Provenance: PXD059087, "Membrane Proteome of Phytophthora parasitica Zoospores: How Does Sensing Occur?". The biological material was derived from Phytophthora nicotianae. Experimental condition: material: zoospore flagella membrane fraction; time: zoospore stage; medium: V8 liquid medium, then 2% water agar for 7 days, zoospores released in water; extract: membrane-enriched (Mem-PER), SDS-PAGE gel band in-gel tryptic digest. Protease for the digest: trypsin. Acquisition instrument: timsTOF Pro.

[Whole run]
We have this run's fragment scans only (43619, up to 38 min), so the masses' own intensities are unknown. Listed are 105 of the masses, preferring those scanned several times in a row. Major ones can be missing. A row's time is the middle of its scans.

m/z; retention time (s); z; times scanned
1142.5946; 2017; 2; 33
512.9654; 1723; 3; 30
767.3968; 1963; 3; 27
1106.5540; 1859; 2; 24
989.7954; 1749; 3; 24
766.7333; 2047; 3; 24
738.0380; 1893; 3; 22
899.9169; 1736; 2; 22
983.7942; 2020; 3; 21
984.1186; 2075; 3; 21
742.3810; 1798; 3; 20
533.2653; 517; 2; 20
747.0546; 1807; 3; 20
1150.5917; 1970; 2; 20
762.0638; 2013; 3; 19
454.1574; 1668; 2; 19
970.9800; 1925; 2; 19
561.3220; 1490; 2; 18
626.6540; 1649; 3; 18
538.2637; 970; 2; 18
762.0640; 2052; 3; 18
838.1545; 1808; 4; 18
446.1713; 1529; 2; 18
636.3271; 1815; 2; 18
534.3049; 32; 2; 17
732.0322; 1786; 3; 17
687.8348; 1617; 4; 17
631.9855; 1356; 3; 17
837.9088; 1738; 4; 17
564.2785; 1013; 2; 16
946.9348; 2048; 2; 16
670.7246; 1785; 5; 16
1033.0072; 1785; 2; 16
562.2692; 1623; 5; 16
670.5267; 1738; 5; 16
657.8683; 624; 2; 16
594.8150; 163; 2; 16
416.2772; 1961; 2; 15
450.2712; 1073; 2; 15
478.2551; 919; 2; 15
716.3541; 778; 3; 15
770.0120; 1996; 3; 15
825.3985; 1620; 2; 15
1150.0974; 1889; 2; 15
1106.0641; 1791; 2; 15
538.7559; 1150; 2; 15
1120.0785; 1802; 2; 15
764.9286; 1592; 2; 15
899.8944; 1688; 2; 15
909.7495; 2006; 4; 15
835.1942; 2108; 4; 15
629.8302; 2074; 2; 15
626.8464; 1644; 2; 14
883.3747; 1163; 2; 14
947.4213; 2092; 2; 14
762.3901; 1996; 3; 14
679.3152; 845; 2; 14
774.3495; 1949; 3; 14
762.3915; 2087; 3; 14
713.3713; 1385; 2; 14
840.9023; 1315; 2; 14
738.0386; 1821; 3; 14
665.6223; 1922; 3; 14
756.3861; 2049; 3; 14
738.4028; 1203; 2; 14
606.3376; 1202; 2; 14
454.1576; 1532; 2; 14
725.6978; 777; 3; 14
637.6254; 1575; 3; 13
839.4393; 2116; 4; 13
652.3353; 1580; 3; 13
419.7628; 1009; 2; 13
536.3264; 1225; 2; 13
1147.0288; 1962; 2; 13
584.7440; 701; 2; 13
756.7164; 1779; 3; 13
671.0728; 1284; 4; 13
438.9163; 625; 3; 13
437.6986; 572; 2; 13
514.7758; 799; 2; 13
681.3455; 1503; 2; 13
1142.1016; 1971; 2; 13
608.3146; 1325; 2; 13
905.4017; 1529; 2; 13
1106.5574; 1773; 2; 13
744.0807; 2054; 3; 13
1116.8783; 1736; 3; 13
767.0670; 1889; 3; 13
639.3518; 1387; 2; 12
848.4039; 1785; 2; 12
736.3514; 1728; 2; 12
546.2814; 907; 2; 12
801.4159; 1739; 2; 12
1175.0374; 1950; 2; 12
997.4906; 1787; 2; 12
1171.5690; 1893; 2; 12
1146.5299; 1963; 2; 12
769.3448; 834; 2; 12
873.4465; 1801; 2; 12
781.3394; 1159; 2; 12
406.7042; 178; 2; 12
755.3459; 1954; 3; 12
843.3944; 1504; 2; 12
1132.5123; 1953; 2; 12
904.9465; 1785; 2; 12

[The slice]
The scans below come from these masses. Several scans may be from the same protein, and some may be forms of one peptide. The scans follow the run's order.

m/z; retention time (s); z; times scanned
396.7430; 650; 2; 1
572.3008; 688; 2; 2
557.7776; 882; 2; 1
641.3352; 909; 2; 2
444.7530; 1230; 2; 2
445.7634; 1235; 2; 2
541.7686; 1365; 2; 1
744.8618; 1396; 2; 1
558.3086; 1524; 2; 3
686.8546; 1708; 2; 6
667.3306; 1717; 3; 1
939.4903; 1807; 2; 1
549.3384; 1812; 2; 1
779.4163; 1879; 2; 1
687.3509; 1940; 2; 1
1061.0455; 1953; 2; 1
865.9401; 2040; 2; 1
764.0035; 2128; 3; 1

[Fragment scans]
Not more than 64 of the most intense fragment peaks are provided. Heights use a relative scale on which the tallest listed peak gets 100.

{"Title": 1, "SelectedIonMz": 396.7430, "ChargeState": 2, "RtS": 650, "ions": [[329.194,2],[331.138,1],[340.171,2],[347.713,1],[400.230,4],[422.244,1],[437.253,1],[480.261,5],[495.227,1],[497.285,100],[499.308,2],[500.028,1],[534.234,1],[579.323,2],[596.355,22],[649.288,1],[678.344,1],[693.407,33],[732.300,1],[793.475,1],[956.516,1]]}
Best candidate: VPVPAGPR (0.99)
Protein: NADH dehydrogenase [ubiquinone] 1 alpha subcomplex subunit 4 (L917_03562, W2LQB6)
Peak identities: y3 at 329.194; y4 at 400.230; PVPAG internal at 422.244; y5-NH3 at 480.261; y5 at 497.285; y6-NH3 at 579.323; y6 at 596.355; y7 at 693.407

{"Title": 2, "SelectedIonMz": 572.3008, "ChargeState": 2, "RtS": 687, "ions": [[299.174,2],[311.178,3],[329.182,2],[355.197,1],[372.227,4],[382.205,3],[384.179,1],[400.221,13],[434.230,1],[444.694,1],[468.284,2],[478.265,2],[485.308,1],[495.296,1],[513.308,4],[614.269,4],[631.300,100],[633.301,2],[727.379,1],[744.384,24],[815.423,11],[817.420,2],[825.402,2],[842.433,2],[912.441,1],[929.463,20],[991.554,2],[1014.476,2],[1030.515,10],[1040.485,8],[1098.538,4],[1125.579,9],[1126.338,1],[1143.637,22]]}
Best candidate: ITNALPAC(cam)QR (0.99)
Protein: C2 Aida-type domain-containing protein (AM588_10002290, A0A0W8CZY5)
Peak identities: NAL internal at 299.174; b3 at 329.182; a4 at 372.227; b4 at 400.221; a5 at 485.308; b5-H2O at 495.296; b5 at 513.308; y5-NH3 at 614.269; y5 at 631.300; y6 at 744.384; y7 at 815.423; y8-NH3 at 912.441; y8 at 929.463; y9 at 1030.515

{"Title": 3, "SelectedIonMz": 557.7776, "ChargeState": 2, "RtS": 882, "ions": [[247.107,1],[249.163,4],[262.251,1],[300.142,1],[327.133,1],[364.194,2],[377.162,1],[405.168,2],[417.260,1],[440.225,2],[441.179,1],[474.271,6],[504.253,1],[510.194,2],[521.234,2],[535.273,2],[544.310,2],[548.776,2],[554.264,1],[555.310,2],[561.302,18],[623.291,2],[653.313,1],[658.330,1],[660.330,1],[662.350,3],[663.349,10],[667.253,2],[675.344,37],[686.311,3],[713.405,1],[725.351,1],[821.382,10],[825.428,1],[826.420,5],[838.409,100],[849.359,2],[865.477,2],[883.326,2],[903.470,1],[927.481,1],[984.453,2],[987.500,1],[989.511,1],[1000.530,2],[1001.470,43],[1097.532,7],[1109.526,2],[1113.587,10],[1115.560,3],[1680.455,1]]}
Best candidate: IYYNSGLER (0.99)
Protein: 26S proteasome non-ATPase regulatory subunit 8 A (AM587_10014919, A0A0W8C3J6)
Peak identities: a2 at 249.163; YY internal at 327.133; b3 at 440.225; YYN internal at 441.179; y4 at 474.271; precursor-H2O^2+ at 548.776; b4 at 554.264; y5 at 561.302; b5-H2O at 623.291; y6 at 675.344; y7-NH3 at 821.382; y7 at 838.409; y8-NH3 at 984.453; y8 at 1001.470

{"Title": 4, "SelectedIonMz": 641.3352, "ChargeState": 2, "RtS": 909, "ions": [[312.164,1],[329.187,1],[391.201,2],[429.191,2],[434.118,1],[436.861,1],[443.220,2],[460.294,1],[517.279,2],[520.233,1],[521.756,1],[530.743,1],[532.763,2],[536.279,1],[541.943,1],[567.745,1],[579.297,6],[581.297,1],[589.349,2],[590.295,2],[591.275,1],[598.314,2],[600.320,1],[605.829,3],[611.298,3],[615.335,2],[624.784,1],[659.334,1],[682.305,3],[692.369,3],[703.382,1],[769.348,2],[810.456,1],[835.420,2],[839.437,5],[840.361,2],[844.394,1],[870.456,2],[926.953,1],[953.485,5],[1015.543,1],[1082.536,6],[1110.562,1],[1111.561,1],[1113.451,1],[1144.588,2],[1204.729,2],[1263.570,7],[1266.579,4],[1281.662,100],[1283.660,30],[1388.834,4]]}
Best candidate: AKENFIMVSSR (0.90)
Protein: NADH dehydrogenase [ubiquinone] 1 alpha subcomplex subunit 4 (L917_03562, W2LQB6)
Peak identities: b3 at 329.187; b4 at 443.220; y9-H2O^2+ at 532.763; y5 at 579.297; b5 at 590.295; y6 at 692.369; b6 at 703.382; y7 at 839.437; y8 at 953.485; y9 at 1082.536; precursor at 1281.662

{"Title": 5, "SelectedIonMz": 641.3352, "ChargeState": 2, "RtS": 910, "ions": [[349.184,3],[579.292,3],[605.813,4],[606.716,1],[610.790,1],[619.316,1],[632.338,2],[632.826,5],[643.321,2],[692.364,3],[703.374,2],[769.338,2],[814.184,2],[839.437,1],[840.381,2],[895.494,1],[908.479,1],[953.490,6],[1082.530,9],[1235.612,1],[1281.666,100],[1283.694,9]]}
Same precursor as scan 4 and at about the same time. The peaks in common include that scan's b6, y5, y6, y7, y8 and y9.
Best candidate: AKENFIMVSSR (0.99)
Protein: NADH dehydrogenase [ubiquinone] 1 alpha subcomplex subunit 4 (L917_03562, W2LQB6)
Peak identities: y3 at 349.184; y5 at 579.292; y10^2+ at 605.813; precursor-H2O^2+ at 632.338; precursor-NH3^2+ at 632.826; y6 at 692.364; b6 at 703.374; y7 at 839.437; y8 at 953.490; y9 at 1082.530; precursor at 1281.666

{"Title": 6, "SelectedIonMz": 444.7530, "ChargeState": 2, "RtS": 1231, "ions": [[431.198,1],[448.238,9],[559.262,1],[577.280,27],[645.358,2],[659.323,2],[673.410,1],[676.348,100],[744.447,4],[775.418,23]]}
Best candidate: LVVELC(cam)R (0.99)
Protein: peptidylprolyl isomerase (AM587_10009584, W2K058)
Peak identities: y3 at 448.238; y4-H2O at 559.262; y4 at 577.280; y5-NH3 at 659.323; y5 at 676.348; y6 at 775.418

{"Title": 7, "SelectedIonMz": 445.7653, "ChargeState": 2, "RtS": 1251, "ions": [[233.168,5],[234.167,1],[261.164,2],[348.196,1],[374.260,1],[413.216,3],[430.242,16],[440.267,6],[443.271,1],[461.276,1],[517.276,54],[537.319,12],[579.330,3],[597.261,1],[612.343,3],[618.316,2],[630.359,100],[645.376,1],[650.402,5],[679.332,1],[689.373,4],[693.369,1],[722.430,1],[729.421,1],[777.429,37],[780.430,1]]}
Best candidate: LFISPTGR (0.90)
Protein: Ribosomal protein S18 (L914_11779, W2N1Z1)
Peak identities: a2 at 233.168; b2 at 261.164; FIS internal at 348.196; y4-NH3 at 413.216; y4 at 430.242; b4-H2O at 443.271; b4 at 461.276; y5 at 517.276; y6-H2O at 612.343; y6 at 630.359; y7 at 777.429

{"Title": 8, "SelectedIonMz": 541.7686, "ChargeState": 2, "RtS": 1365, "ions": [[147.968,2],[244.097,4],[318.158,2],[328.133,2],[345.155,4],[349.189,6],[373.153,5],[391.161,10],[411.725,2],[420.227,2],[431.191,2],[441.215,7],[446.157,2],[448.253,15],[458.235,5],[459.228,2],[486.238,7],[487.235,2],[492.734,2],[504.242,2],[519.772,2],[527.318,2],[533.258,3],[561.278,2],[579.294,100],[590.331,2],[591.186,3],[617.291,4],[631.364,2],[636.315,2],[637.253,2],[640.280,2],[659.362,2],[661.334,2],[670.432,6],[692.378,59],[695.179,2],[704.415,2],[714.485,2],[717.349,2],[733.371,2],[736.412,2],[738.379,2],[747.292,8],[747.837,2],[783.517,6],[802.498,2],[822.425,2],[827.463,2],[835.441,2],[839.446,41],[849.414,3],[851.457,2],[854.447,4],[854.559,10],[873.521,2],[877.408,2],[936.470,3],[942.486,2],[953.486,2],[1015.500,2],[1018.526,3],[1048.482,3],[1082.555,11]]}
Compared with scan 4, this peptide measures about 199.13 Da lighter. The peaks in common include scan 4's y5, y6, y7 and y8. Moved by the same mass: scan 4's b5 to 391.161 (b3 here), b6 to 504.242 (b4 here).
Best candidate: ENFIMVSSR (0.99)
Protein: NADH dehydrogenase [ubiquinone] 1 alpha subcomplex subunit 4 (L917_03562, W2LQB6)
Peak identities: b2 at 244.097; y3 at 349.189; b3-H2O at 373.153; b3 at 391.161; y7^2+ at 420.227; y4 at 448.253; b4-H2O at 486.238; b4 at 504.242; precursor-NH3^2+ at 533.258; y5-H2O at 561.278; y5 at 579.294; y6 at 692.378; y7-NH3 at 822.425; y7 at 839.446; y8-NH3 at 936.470; y8 at 953.486

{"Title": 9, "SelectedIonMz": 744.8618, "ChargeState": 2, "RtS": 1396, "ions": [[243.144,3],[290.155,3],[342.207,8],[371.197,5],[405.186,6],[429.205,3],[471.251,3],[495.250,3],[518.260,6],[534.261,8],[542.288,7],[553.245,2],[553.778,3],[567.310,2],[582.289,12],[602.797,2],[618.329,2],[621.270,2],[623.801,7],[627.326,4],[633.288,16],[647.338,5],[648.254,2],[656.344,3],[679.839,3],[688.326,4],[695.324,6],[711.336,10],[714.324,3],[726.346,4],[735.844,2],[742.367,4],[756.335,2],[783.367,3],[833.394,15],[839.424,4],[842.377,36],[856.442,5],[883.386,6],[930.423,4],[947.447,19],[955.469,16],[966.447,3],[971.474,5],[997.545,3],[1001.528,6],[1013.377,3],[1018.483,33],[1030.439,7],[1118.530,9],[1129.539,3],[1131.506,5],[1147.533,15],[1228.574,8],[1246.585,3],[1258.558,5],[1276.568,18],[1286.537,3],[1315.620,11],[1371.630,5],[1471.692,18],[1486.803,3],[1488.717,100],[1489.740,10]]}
Best candidate: LEQYLMEGTYNK (0.99)
Protein: 26S proteasome non-ATPase regulatory subunit 8 A (AM587_10014919, A0A0W8C3J6)
Peak identities: b3 at 371.197; b4 at 534.261; y5 at 582.289; y10^2+ at 623.801; b5 at 647.338; y11^2+ at 688.326; y6 at 711.336; precursor-H2O^2+ at 735.844; y7 at 842.377; y8 at 955.469; y9 at 1118.530; b10 at 1228.574; y10 at 1246.585; precursor at 1488.717

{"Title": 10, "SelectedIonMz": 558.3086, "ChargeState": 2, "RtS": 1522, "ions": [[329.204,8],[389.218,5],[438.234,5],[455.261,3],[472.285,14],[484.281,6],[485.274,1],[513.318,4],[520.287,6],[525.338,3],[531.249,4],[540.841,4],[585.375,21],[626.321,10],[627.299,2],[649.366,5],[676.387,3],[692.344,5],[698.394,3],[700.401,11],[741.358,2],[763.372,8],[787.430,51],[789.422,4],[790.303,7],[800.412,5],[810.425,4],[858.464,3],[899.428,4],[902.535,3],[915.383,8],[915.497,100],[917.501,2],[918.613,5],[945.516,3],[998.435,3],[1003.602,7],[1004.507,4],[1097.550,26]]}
Best candidate: SLGASDIPSLR (0.99)
Protein: 26S proteasome non-ATPase regulatory subunit 8 A (AM587_10014919, A0A0W8C3J6)
Peak identities: y4-NH3 at 455.261; y4 at 472.285; b6 at 531.249; y5 at 585.375; b7-H2O at 626.321; y6 at 700.401; y7 at 787.430; y8 at 858.464; y9 at 915.497

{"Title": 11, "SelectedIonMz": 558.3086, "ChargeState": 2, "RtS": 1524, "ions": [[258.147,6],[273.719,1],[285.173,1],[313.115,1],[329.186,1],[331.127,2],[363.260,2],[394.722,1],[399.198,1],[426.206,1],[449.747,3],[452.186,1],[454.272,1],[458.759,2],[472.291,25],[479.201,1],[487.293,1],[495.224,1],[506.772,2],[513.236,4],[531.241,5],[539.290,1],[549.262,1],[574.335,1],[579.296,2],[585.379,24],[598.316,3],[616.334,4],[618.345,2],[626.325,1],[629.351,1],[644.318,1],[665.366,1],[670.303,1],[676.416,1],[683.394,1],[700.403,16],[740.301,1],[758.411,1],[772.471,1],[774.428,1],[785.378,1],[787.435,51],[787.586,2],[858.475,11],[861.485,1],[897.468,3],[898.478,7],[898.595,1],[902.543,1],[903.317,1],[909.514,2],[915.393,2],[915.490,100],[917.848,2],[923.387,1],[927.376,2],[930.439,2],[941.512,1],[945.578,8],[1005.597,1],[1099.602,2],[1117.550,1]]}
The same precursor as scan 10 and at about the same time. Shared peaks include scan 10's b6, y4, y5, y6, y7, y8 and y9.
Best candidate: SLGASDIPSLR (0.99)
Protein: 26S proteasome non-ATPase regulatory subunit 8 A (AM587_10014919, A0A0W8C3J6)
Peak identities: b3 at 258.147; b4 at 329.186; GASD internal at 331.127; y9-NH3^2+ at 449.747; y4-H2O at 454.272; y4 at 472.291; b6-H2O at 513.236; b6 at 531.241; y5 at 585.379; a7 at 616.334; b7-H2O at 626.325; b7 at 644.318; y6 at 700.403; y7 at 787.435; y8 at 858.475; y9-H2O at 897.468; y9-NH3 at 898.478; y9 at 915.490; b10 at 941.512

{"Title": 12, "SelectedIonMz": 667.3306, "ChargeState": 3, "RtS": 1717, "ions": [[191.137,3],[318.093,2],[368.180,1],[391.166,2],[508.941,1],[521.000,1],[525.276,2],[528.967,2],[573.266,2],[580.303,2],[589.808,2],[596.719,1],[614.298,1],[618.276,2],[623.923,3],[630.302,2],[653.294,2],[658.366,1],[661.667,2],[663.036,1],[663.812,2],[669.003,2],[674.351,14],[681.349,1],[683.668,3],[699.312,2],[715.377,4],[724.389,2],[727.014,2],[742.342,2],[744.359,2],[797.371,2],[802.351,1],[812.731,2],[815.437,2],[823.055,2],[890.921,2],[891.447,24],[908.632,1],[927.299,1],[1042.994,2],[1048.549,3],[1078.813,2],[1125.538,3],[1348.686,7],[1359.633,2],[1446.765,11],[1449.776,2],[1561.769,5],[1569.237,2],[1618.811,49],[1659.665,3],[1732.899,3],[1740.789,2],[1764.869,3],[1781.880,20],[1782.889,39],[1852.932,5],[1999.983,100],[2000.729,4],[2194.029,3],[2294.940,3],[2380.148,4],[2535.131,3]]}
Best candidate: FAYGDVGLEPHVAPGDDIK (0.90)
Protein: peptidylprolyl isomerase (AM587_10009584, W2K058)
Peak identities: b6 at 653.294; precursor-NH3^3+ at 661.667; y13^2+ at 674.351; y14-NH3^2+ at 715.377; y17^2+ at 891.447; y10 at 1048.549; y14 at 1446.765; y15 at 1561.769; y16 at 1618.811; b17 at 1740.789; y17-NH3 at 1764.869; y17 at 1781.880; y17 isotope at 1782.889; y18 at 1852.932; precursor at 1999.983

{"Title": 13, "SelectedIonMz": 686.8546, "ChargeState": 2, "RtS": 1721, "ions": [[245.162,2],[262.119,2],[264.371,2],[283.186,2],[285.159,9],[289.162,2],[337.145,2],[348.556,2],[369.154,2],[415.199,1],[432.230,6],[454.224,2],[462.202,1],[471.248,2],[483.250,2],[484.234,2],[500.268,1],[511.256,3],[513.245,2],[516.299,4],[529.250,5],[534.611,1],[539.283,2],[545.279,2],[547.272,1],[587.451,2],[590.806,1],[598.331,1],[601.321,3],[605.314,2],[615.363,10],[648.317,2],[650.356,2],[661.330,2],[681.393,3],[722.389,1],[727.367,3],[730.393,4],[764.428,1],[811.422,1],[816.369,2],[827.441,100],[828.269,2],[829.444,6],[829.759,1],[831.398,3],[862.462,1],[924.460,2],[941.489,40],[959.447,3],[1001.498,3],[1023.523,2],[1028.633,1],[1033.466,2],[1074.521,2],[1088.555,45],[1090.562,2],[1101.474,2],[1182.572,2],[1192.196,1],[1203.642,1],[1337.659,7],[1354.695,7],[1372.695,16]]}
Best candidate: NGLFNPDVNLNR (0.99)
Protein: NADH dehydrogenase [ubiquinone] 1 alpha subcomplex subunit 4 (L917_03562, W2LQB6)
Peak identities: FN internal at 262.119; b3 at 285.159; y2 at 289.162; b4-NH3 at 415.199; b4 at 432.230; y8^2+ at 471.248; y4 at 516.299; b5-NH3 at 529.250; y5-NH3 at 598.331; y10^2+ at 601.321; y5 at 615.363; y6 at 730.393; y7 at 827.441; y8-NH3 at 924.460; y8 at 941.489; y9 at 1088.555

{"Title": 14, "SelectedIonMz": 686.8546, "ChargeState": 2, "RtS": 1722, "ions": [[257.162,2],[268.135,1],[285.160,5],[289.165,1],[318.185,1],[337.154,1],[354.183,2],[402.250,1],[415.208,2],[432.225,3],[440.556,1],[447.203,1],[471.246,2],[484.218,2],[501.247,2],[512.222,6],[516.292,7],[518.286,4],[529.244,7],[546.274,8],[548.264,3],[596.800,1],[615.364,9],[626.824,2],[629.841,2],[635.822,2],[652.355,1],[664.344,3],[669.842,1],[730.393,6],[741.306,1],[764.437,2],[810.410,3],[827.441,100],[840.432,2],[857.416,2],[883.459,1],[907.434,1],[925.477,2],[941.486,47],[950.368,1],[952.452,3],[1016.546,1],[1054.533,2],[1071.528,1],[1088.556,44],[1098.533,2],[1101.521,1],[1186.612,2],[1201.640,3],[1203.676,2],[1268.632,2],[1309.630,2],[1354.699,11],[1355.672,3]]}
The same precursor as scan 13 and at about the same time. Shared peaks include that scan's y2, y4, y5, y6, y7, y8, y8^2+ and y9.
Best candidate: NGLFNPDVNLNR (0.99)
Protein: NADH dehydrogenase [ubiquinone] 1 alpha subcomplex subunit 4 (L917_03562, W2LQB6)
Peak identities: a3 at 257.162; b3-NH3 at 268.135; b3 at 285.160; y2 at 289.165; GLF internal at 318.185; y3 at 402.250; b4-NH3 at 415.208; b4 at 432.225; y8^2+ at 471.246; y4 at 516.292; b5-NH3 at 529.244; b5 at 546.274; y5 at 615.364; y11^2+ at 629.841; y6 at 730.393; y7-NH3 at 810.410; y7 at 827.441; b8 at 857.416; y8 at 941.486; y9-NH3 at 1071.528; y9 at 1088.556; y10 at 1201.640

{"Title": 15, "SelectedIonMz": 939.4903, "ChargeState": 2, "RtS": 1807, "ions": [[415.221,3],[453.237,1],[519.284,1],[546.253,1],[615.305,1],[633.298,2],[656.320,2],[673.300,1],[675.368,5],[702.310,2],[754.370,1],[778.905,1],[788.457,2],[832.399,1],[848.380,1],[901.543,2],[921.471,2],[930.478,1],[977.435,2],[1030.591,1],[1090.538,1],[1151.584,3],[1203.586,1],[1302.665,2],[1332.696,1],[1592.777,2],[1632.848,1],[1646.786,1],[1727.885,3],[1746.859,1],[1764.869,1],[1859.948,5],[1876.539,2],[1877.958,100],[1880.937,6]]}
Best candidate: ITAEMSSQELIVEATQK (0.99)
Protein: peptidylprolyl isomerase (AM587_10009584, W2K058)
Peak identities: b4 at 415.221; b5 at 546.253; b6 at 633.298; y6 at 675.368; b7-H2O at 702.310; y7 at 788.457; y15^2+ at 832.399; b8 at 848.380; y8 at 901.543; precursor-H2O^2+ at 930.478; b9 at 977.435; y9 at 1030.591; b11 at 1203.586; b12 at 1302.665; y12 at 1332.696; y14 at 1592.777; y15-NH3 at 1646.786; y16-H2O at 1746.859; y16 at 1764.869; precursor at 1877.958

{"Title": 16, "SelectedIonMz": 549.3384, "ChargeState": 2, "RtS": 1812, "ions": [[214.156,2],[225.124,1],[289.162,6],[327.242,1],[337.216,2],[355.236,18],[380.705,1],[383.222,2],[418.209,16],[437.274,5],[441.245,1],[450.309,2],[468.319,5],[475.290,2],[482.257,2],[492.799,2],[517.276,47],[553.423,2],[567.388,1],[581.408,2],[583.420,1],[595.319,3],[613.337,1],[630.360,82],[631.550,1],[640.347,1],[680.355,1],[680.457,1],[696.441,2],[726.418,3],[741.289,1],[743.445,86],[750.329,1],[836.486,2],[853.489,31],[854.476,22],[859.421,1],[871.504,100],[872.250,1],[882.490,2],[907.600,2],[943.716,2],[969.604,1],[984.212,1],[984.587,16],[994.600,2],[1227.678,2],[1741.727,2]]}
Best candidate: LLQLLVENR (0.99)
Protein: 26S proteasome non-ATPase regulatory subunit 8 A (AM587_10014919, A0A0W8C3J6)
Peak identities: y2 at 289.162; a3 at 327.242; b3 at 355.236; y3 at 418.209; b4-H2O at 450.309; b4 at 468.319; y8^2+ at 492.799; y4 at 517.276; b5 at 581.408; y5-NH3 at 613.337; y5 at 630.360; y6-NH3 at 726.418; y6 at 743.445; y7-H2O at 853.489; y7-NH3 at 854.476; y7 at 871.504; y8 at 984.587

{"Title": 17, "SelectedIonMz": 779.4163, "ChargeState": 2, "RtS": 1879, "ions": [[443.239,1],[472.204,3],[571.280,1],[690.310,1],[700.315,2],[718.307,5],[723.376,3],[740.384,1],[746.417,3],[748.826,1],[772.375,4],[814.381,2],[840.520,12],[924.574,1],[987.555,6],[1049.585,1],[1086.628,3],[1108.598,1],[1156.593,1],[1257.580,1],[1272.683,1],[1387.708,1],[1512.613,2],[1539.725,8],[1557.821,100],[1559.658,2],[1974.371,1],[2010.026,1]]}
Best candidate: IGDGEVM(ox)PALELVAK (0.90)
Protein: peptidylprolyl isomerase (AM587_10009584, W2K058)
Peak identities: b5 at 472.204; b6 at 571.280; a7 at 690.310; b7 at 718.307; y8 at 840.520; y9 at 987.555; y10 at 1086.628; y12 at 1272.683; y13 at 1387.708; precursor at 1557.821

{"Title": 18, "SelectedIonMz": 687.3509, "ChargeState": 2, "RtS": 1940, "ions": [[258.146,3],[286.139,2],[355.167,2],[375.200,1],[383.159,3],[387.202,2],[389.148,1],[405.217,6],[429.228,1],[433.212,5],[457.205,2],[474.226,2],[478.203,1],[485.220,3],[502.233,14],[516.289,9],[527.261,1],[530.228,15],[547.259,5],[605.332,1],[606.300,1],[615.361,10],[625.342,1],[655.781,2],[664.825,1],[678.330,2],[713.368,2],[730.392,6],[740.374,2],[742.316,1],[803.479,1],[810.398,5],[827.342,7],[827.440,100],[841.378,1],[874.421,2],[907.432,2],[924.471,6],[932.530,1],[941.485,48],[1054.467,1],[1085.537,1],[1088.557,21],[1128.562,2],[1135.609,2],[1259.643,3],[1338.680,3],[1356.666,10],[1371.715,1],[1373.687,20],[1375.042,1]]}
Compared with scan 13, the neutral mass is about 0.99 Da heavier. The peaks in common include that scan's y4, y5, y6, y7, y8 and y9. Moved by the same mass: scan 13's b4 to 433.212.
Best candidate: N(deam)GLFNPDVNLNR (0.65)
Protein: NADH dehydrogenase [ubiquinone] 1 alpha subcomplex subunit 4 (L917_03562, W2LQB6), if the peptide is right
Peak identities: a3 at 258.146; b3 at 286.139; y7-H2O^2+ at 405.217; b4 at 433.212; y4 at 516.289; b5-NH3 at 530.228; b5 at 547.259; y5 at 615.361; precursor-H2O^2+ at 678.330; y6-NH3 at 713.368; y6 at 730.392; b7-NH3 at 742.316; y7 at 827.440; b8-NH3 at 841.378; y8-NH3 at 924.471; y8 at 941.485; b10 at 1085.537; y9 at 1088.557; precursor at 1373.687

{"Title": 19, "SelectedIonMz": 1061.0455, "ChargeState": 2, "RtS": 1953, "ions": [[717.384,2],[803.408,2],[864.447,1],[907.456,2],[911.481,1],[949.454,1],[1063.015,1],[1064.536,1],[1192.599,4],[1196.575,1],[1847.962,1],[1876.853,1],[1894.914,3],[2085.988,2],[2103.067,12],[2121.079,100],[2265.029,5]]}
Best candidate: LLTTNTDGIQAEFGEEVGVK (0.90)
Protein: peptidylprolyl isomerase (AM587_10009584, W2K058)
Peak identities: y7 at 717.384; y8 at 864.447; b9-H2O at 911.481; y10 at 1064.536; y11 at 1192.599; y18 at 1894.914; precursor at 2121.079

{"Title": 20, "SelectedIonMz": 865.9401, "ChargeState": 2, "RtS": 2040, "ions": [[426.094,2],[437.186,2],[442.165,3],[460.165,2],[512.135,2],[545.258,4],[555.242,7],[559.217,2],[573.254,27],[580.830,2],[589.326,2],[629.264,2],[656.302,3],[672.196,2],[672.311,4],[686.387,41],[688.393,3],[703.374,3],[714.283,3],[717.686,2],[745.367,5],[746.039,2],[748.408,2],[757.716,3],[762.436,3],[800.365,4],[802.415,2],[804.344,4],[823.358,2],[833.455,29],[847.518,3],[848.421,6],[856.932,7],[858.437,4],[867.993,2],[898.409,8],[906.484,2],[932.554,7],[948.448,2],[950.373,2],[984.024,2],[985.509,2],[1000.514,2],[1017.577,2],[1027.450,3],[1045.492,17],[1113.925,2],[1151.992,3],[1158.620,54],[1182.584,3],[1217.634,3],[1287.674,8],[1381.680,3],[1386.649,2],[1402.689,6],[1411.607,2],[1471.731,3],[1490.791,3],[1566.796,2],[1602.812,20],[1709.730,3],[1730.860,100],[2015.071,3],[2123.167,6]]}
Best candidate: GALSDEPEVFPLDVSR (0.99)
Protein: C2 Aida-type domain-containing protein (AM588_10002290, A0A0W8CZY5)
Peak identities: a6 at 545.258; b6-H2O at 555.242; b6 at 573.254; y5 at 589.326; y6 at 686.387; y13^2+ at 745.367; y7 at 833.455; precursor-H2O^2+ at 856.932; b9 at 898.409; b10 at 1045.492; y10 at 1158.620; y11 at 1287.674; y12 at 1402.689; y13-H2O at 1471.731; y14 at 1602.812; precursor at 1730.860

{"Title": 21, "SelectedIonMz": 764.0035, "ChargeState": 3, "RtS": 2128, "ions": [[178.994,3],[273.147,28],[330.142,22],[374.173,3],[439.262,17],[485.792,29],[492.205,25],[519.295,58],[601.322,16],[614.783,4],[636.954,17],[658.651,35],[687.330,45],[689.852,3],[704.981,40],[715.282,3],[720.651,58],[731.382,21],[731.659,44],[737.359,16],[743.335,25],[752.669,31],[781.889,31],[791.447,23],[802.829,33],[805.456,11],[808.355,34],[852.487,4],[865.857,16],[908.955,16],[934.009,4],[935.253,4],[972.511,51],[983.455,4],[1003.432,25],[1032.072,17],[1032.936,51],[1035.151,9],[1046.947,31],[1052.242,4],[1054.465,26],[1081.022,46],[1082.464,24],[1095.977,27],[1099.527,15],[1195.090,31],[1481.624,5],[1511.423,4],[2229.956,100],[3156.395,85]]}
Best candidate: not identified

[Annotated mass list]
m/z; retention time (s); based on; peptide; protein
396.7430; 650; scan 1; VPVPAGPR; NADH dehydrogenase [ubiquinone] 1 alpha subcomplex subunit 4 (W2LQB6)
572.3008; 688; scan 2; ITNALPAC(cam)QR; C2 Aida-type domain-containing protein (A0A0W8CZY5)
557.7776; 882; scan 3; IYYNSGLER; 26S proteasome non-ATPase regulatory subunit 8 A (A0A0W8C3J6)
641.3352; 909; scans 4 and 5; AKENFIMVSSR; NADH dehydrogenase [ubiquinone] 1 alpha subcomplex subunit 4 (W2LQB6)
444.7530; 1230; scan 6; LVVELC(cam)R; peptidylprolyl isomerase (W2K058)
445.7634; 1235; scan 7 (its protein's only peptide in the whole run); LFISPTGR; Ribosomal protein S18 (W2N1Z1) (rests on one peptide)
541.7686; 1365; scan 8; ENFIMVSSR; NADH dehydrogenase [ubiquinone] 1 alpha subcomplex subunit 4 (W2LQB6)
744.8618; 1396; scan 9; LEQYLMEGTYNK; 26S proteasome non-ATPase regulatory subunit 8 A (A0A0W8C3J6)
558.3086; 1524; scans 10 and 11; SLGASDIPSLR; 26S proteasome non-ATPase regulatory subunit 8 A (A0A0W8C3J6)
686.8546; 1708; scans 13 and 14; NGLFNPDVNLNR; NADH dehydrogenase [ubiquinone] 1 alpha subcomplex subunit 4 (W2LQB6)
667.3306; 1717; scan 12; FAYGDVGLEPHVAPGDDIK; peptidylprolyl isomerase (W2K058)
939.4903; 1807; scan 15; ITAEMSSQELIVEATQK; peptidylprolyl isomerase (W2K058)
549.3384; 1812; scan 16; LLQLLVENR; 26S proteasome non-ATPase regulatory subunit 8 A (A0A0W8C3J6)
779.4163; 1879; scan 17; IGDGEVM(ox)PALELVAK; peptidylprolyl isomerase (W2K058)
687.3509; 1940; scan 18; N(deam)GLFNPDVNLNR (uncertain); NADH dehydrogenase [ubiquinone] 1 alpha subcomplex subunit 4 (W2LQB6), if the peptide is right
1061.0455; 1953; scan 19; LLTTNTDGIQAEFGEEVGVK; peptidylprolyl isomerase (W2K058)
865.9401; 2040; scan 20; GALSDEPEVFPLDVSR; C2 Aida-type domain-containing protein (A0A0W8CZY5)
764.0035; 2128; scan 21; unknown; -

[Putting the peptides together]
- Scans 1, 4, 5, 8, 13 and 14: 4 peptides of NADH dehydrogenase [ubiquinone] 1 alpha subcomplex subunit 4 (L917_03562, W2LQB6). These scans cover residues 25-43 and 68-79 of its 134 residues. Scan 18 may belong here too.
- Scans 2 and 20: 2 peptides of C2 Aida-type domain-containing protein (AM588_10002290, A0A0W8CZY5). These scans cover residues 41-50 and 100-115 of its 301 residues.
- Scans 3, 9, 10, 11 and 16: 4 peptides of 26S proteasome non-ATPase regulatory subunit 8 A (AM587_10014919, A0A0W8C3J6). These scans cover residues 90-98, 110-118, 145-156 and 238-248 of its 264 residues.
- Scans 6, 12, 15, 17 and 19: 5 peptides of peptidylprolyl isomerase (AM587_10009584, W2K058). These scans cover residues 38-57, 79-93, 109-134 and 139-155 of its 361 residues.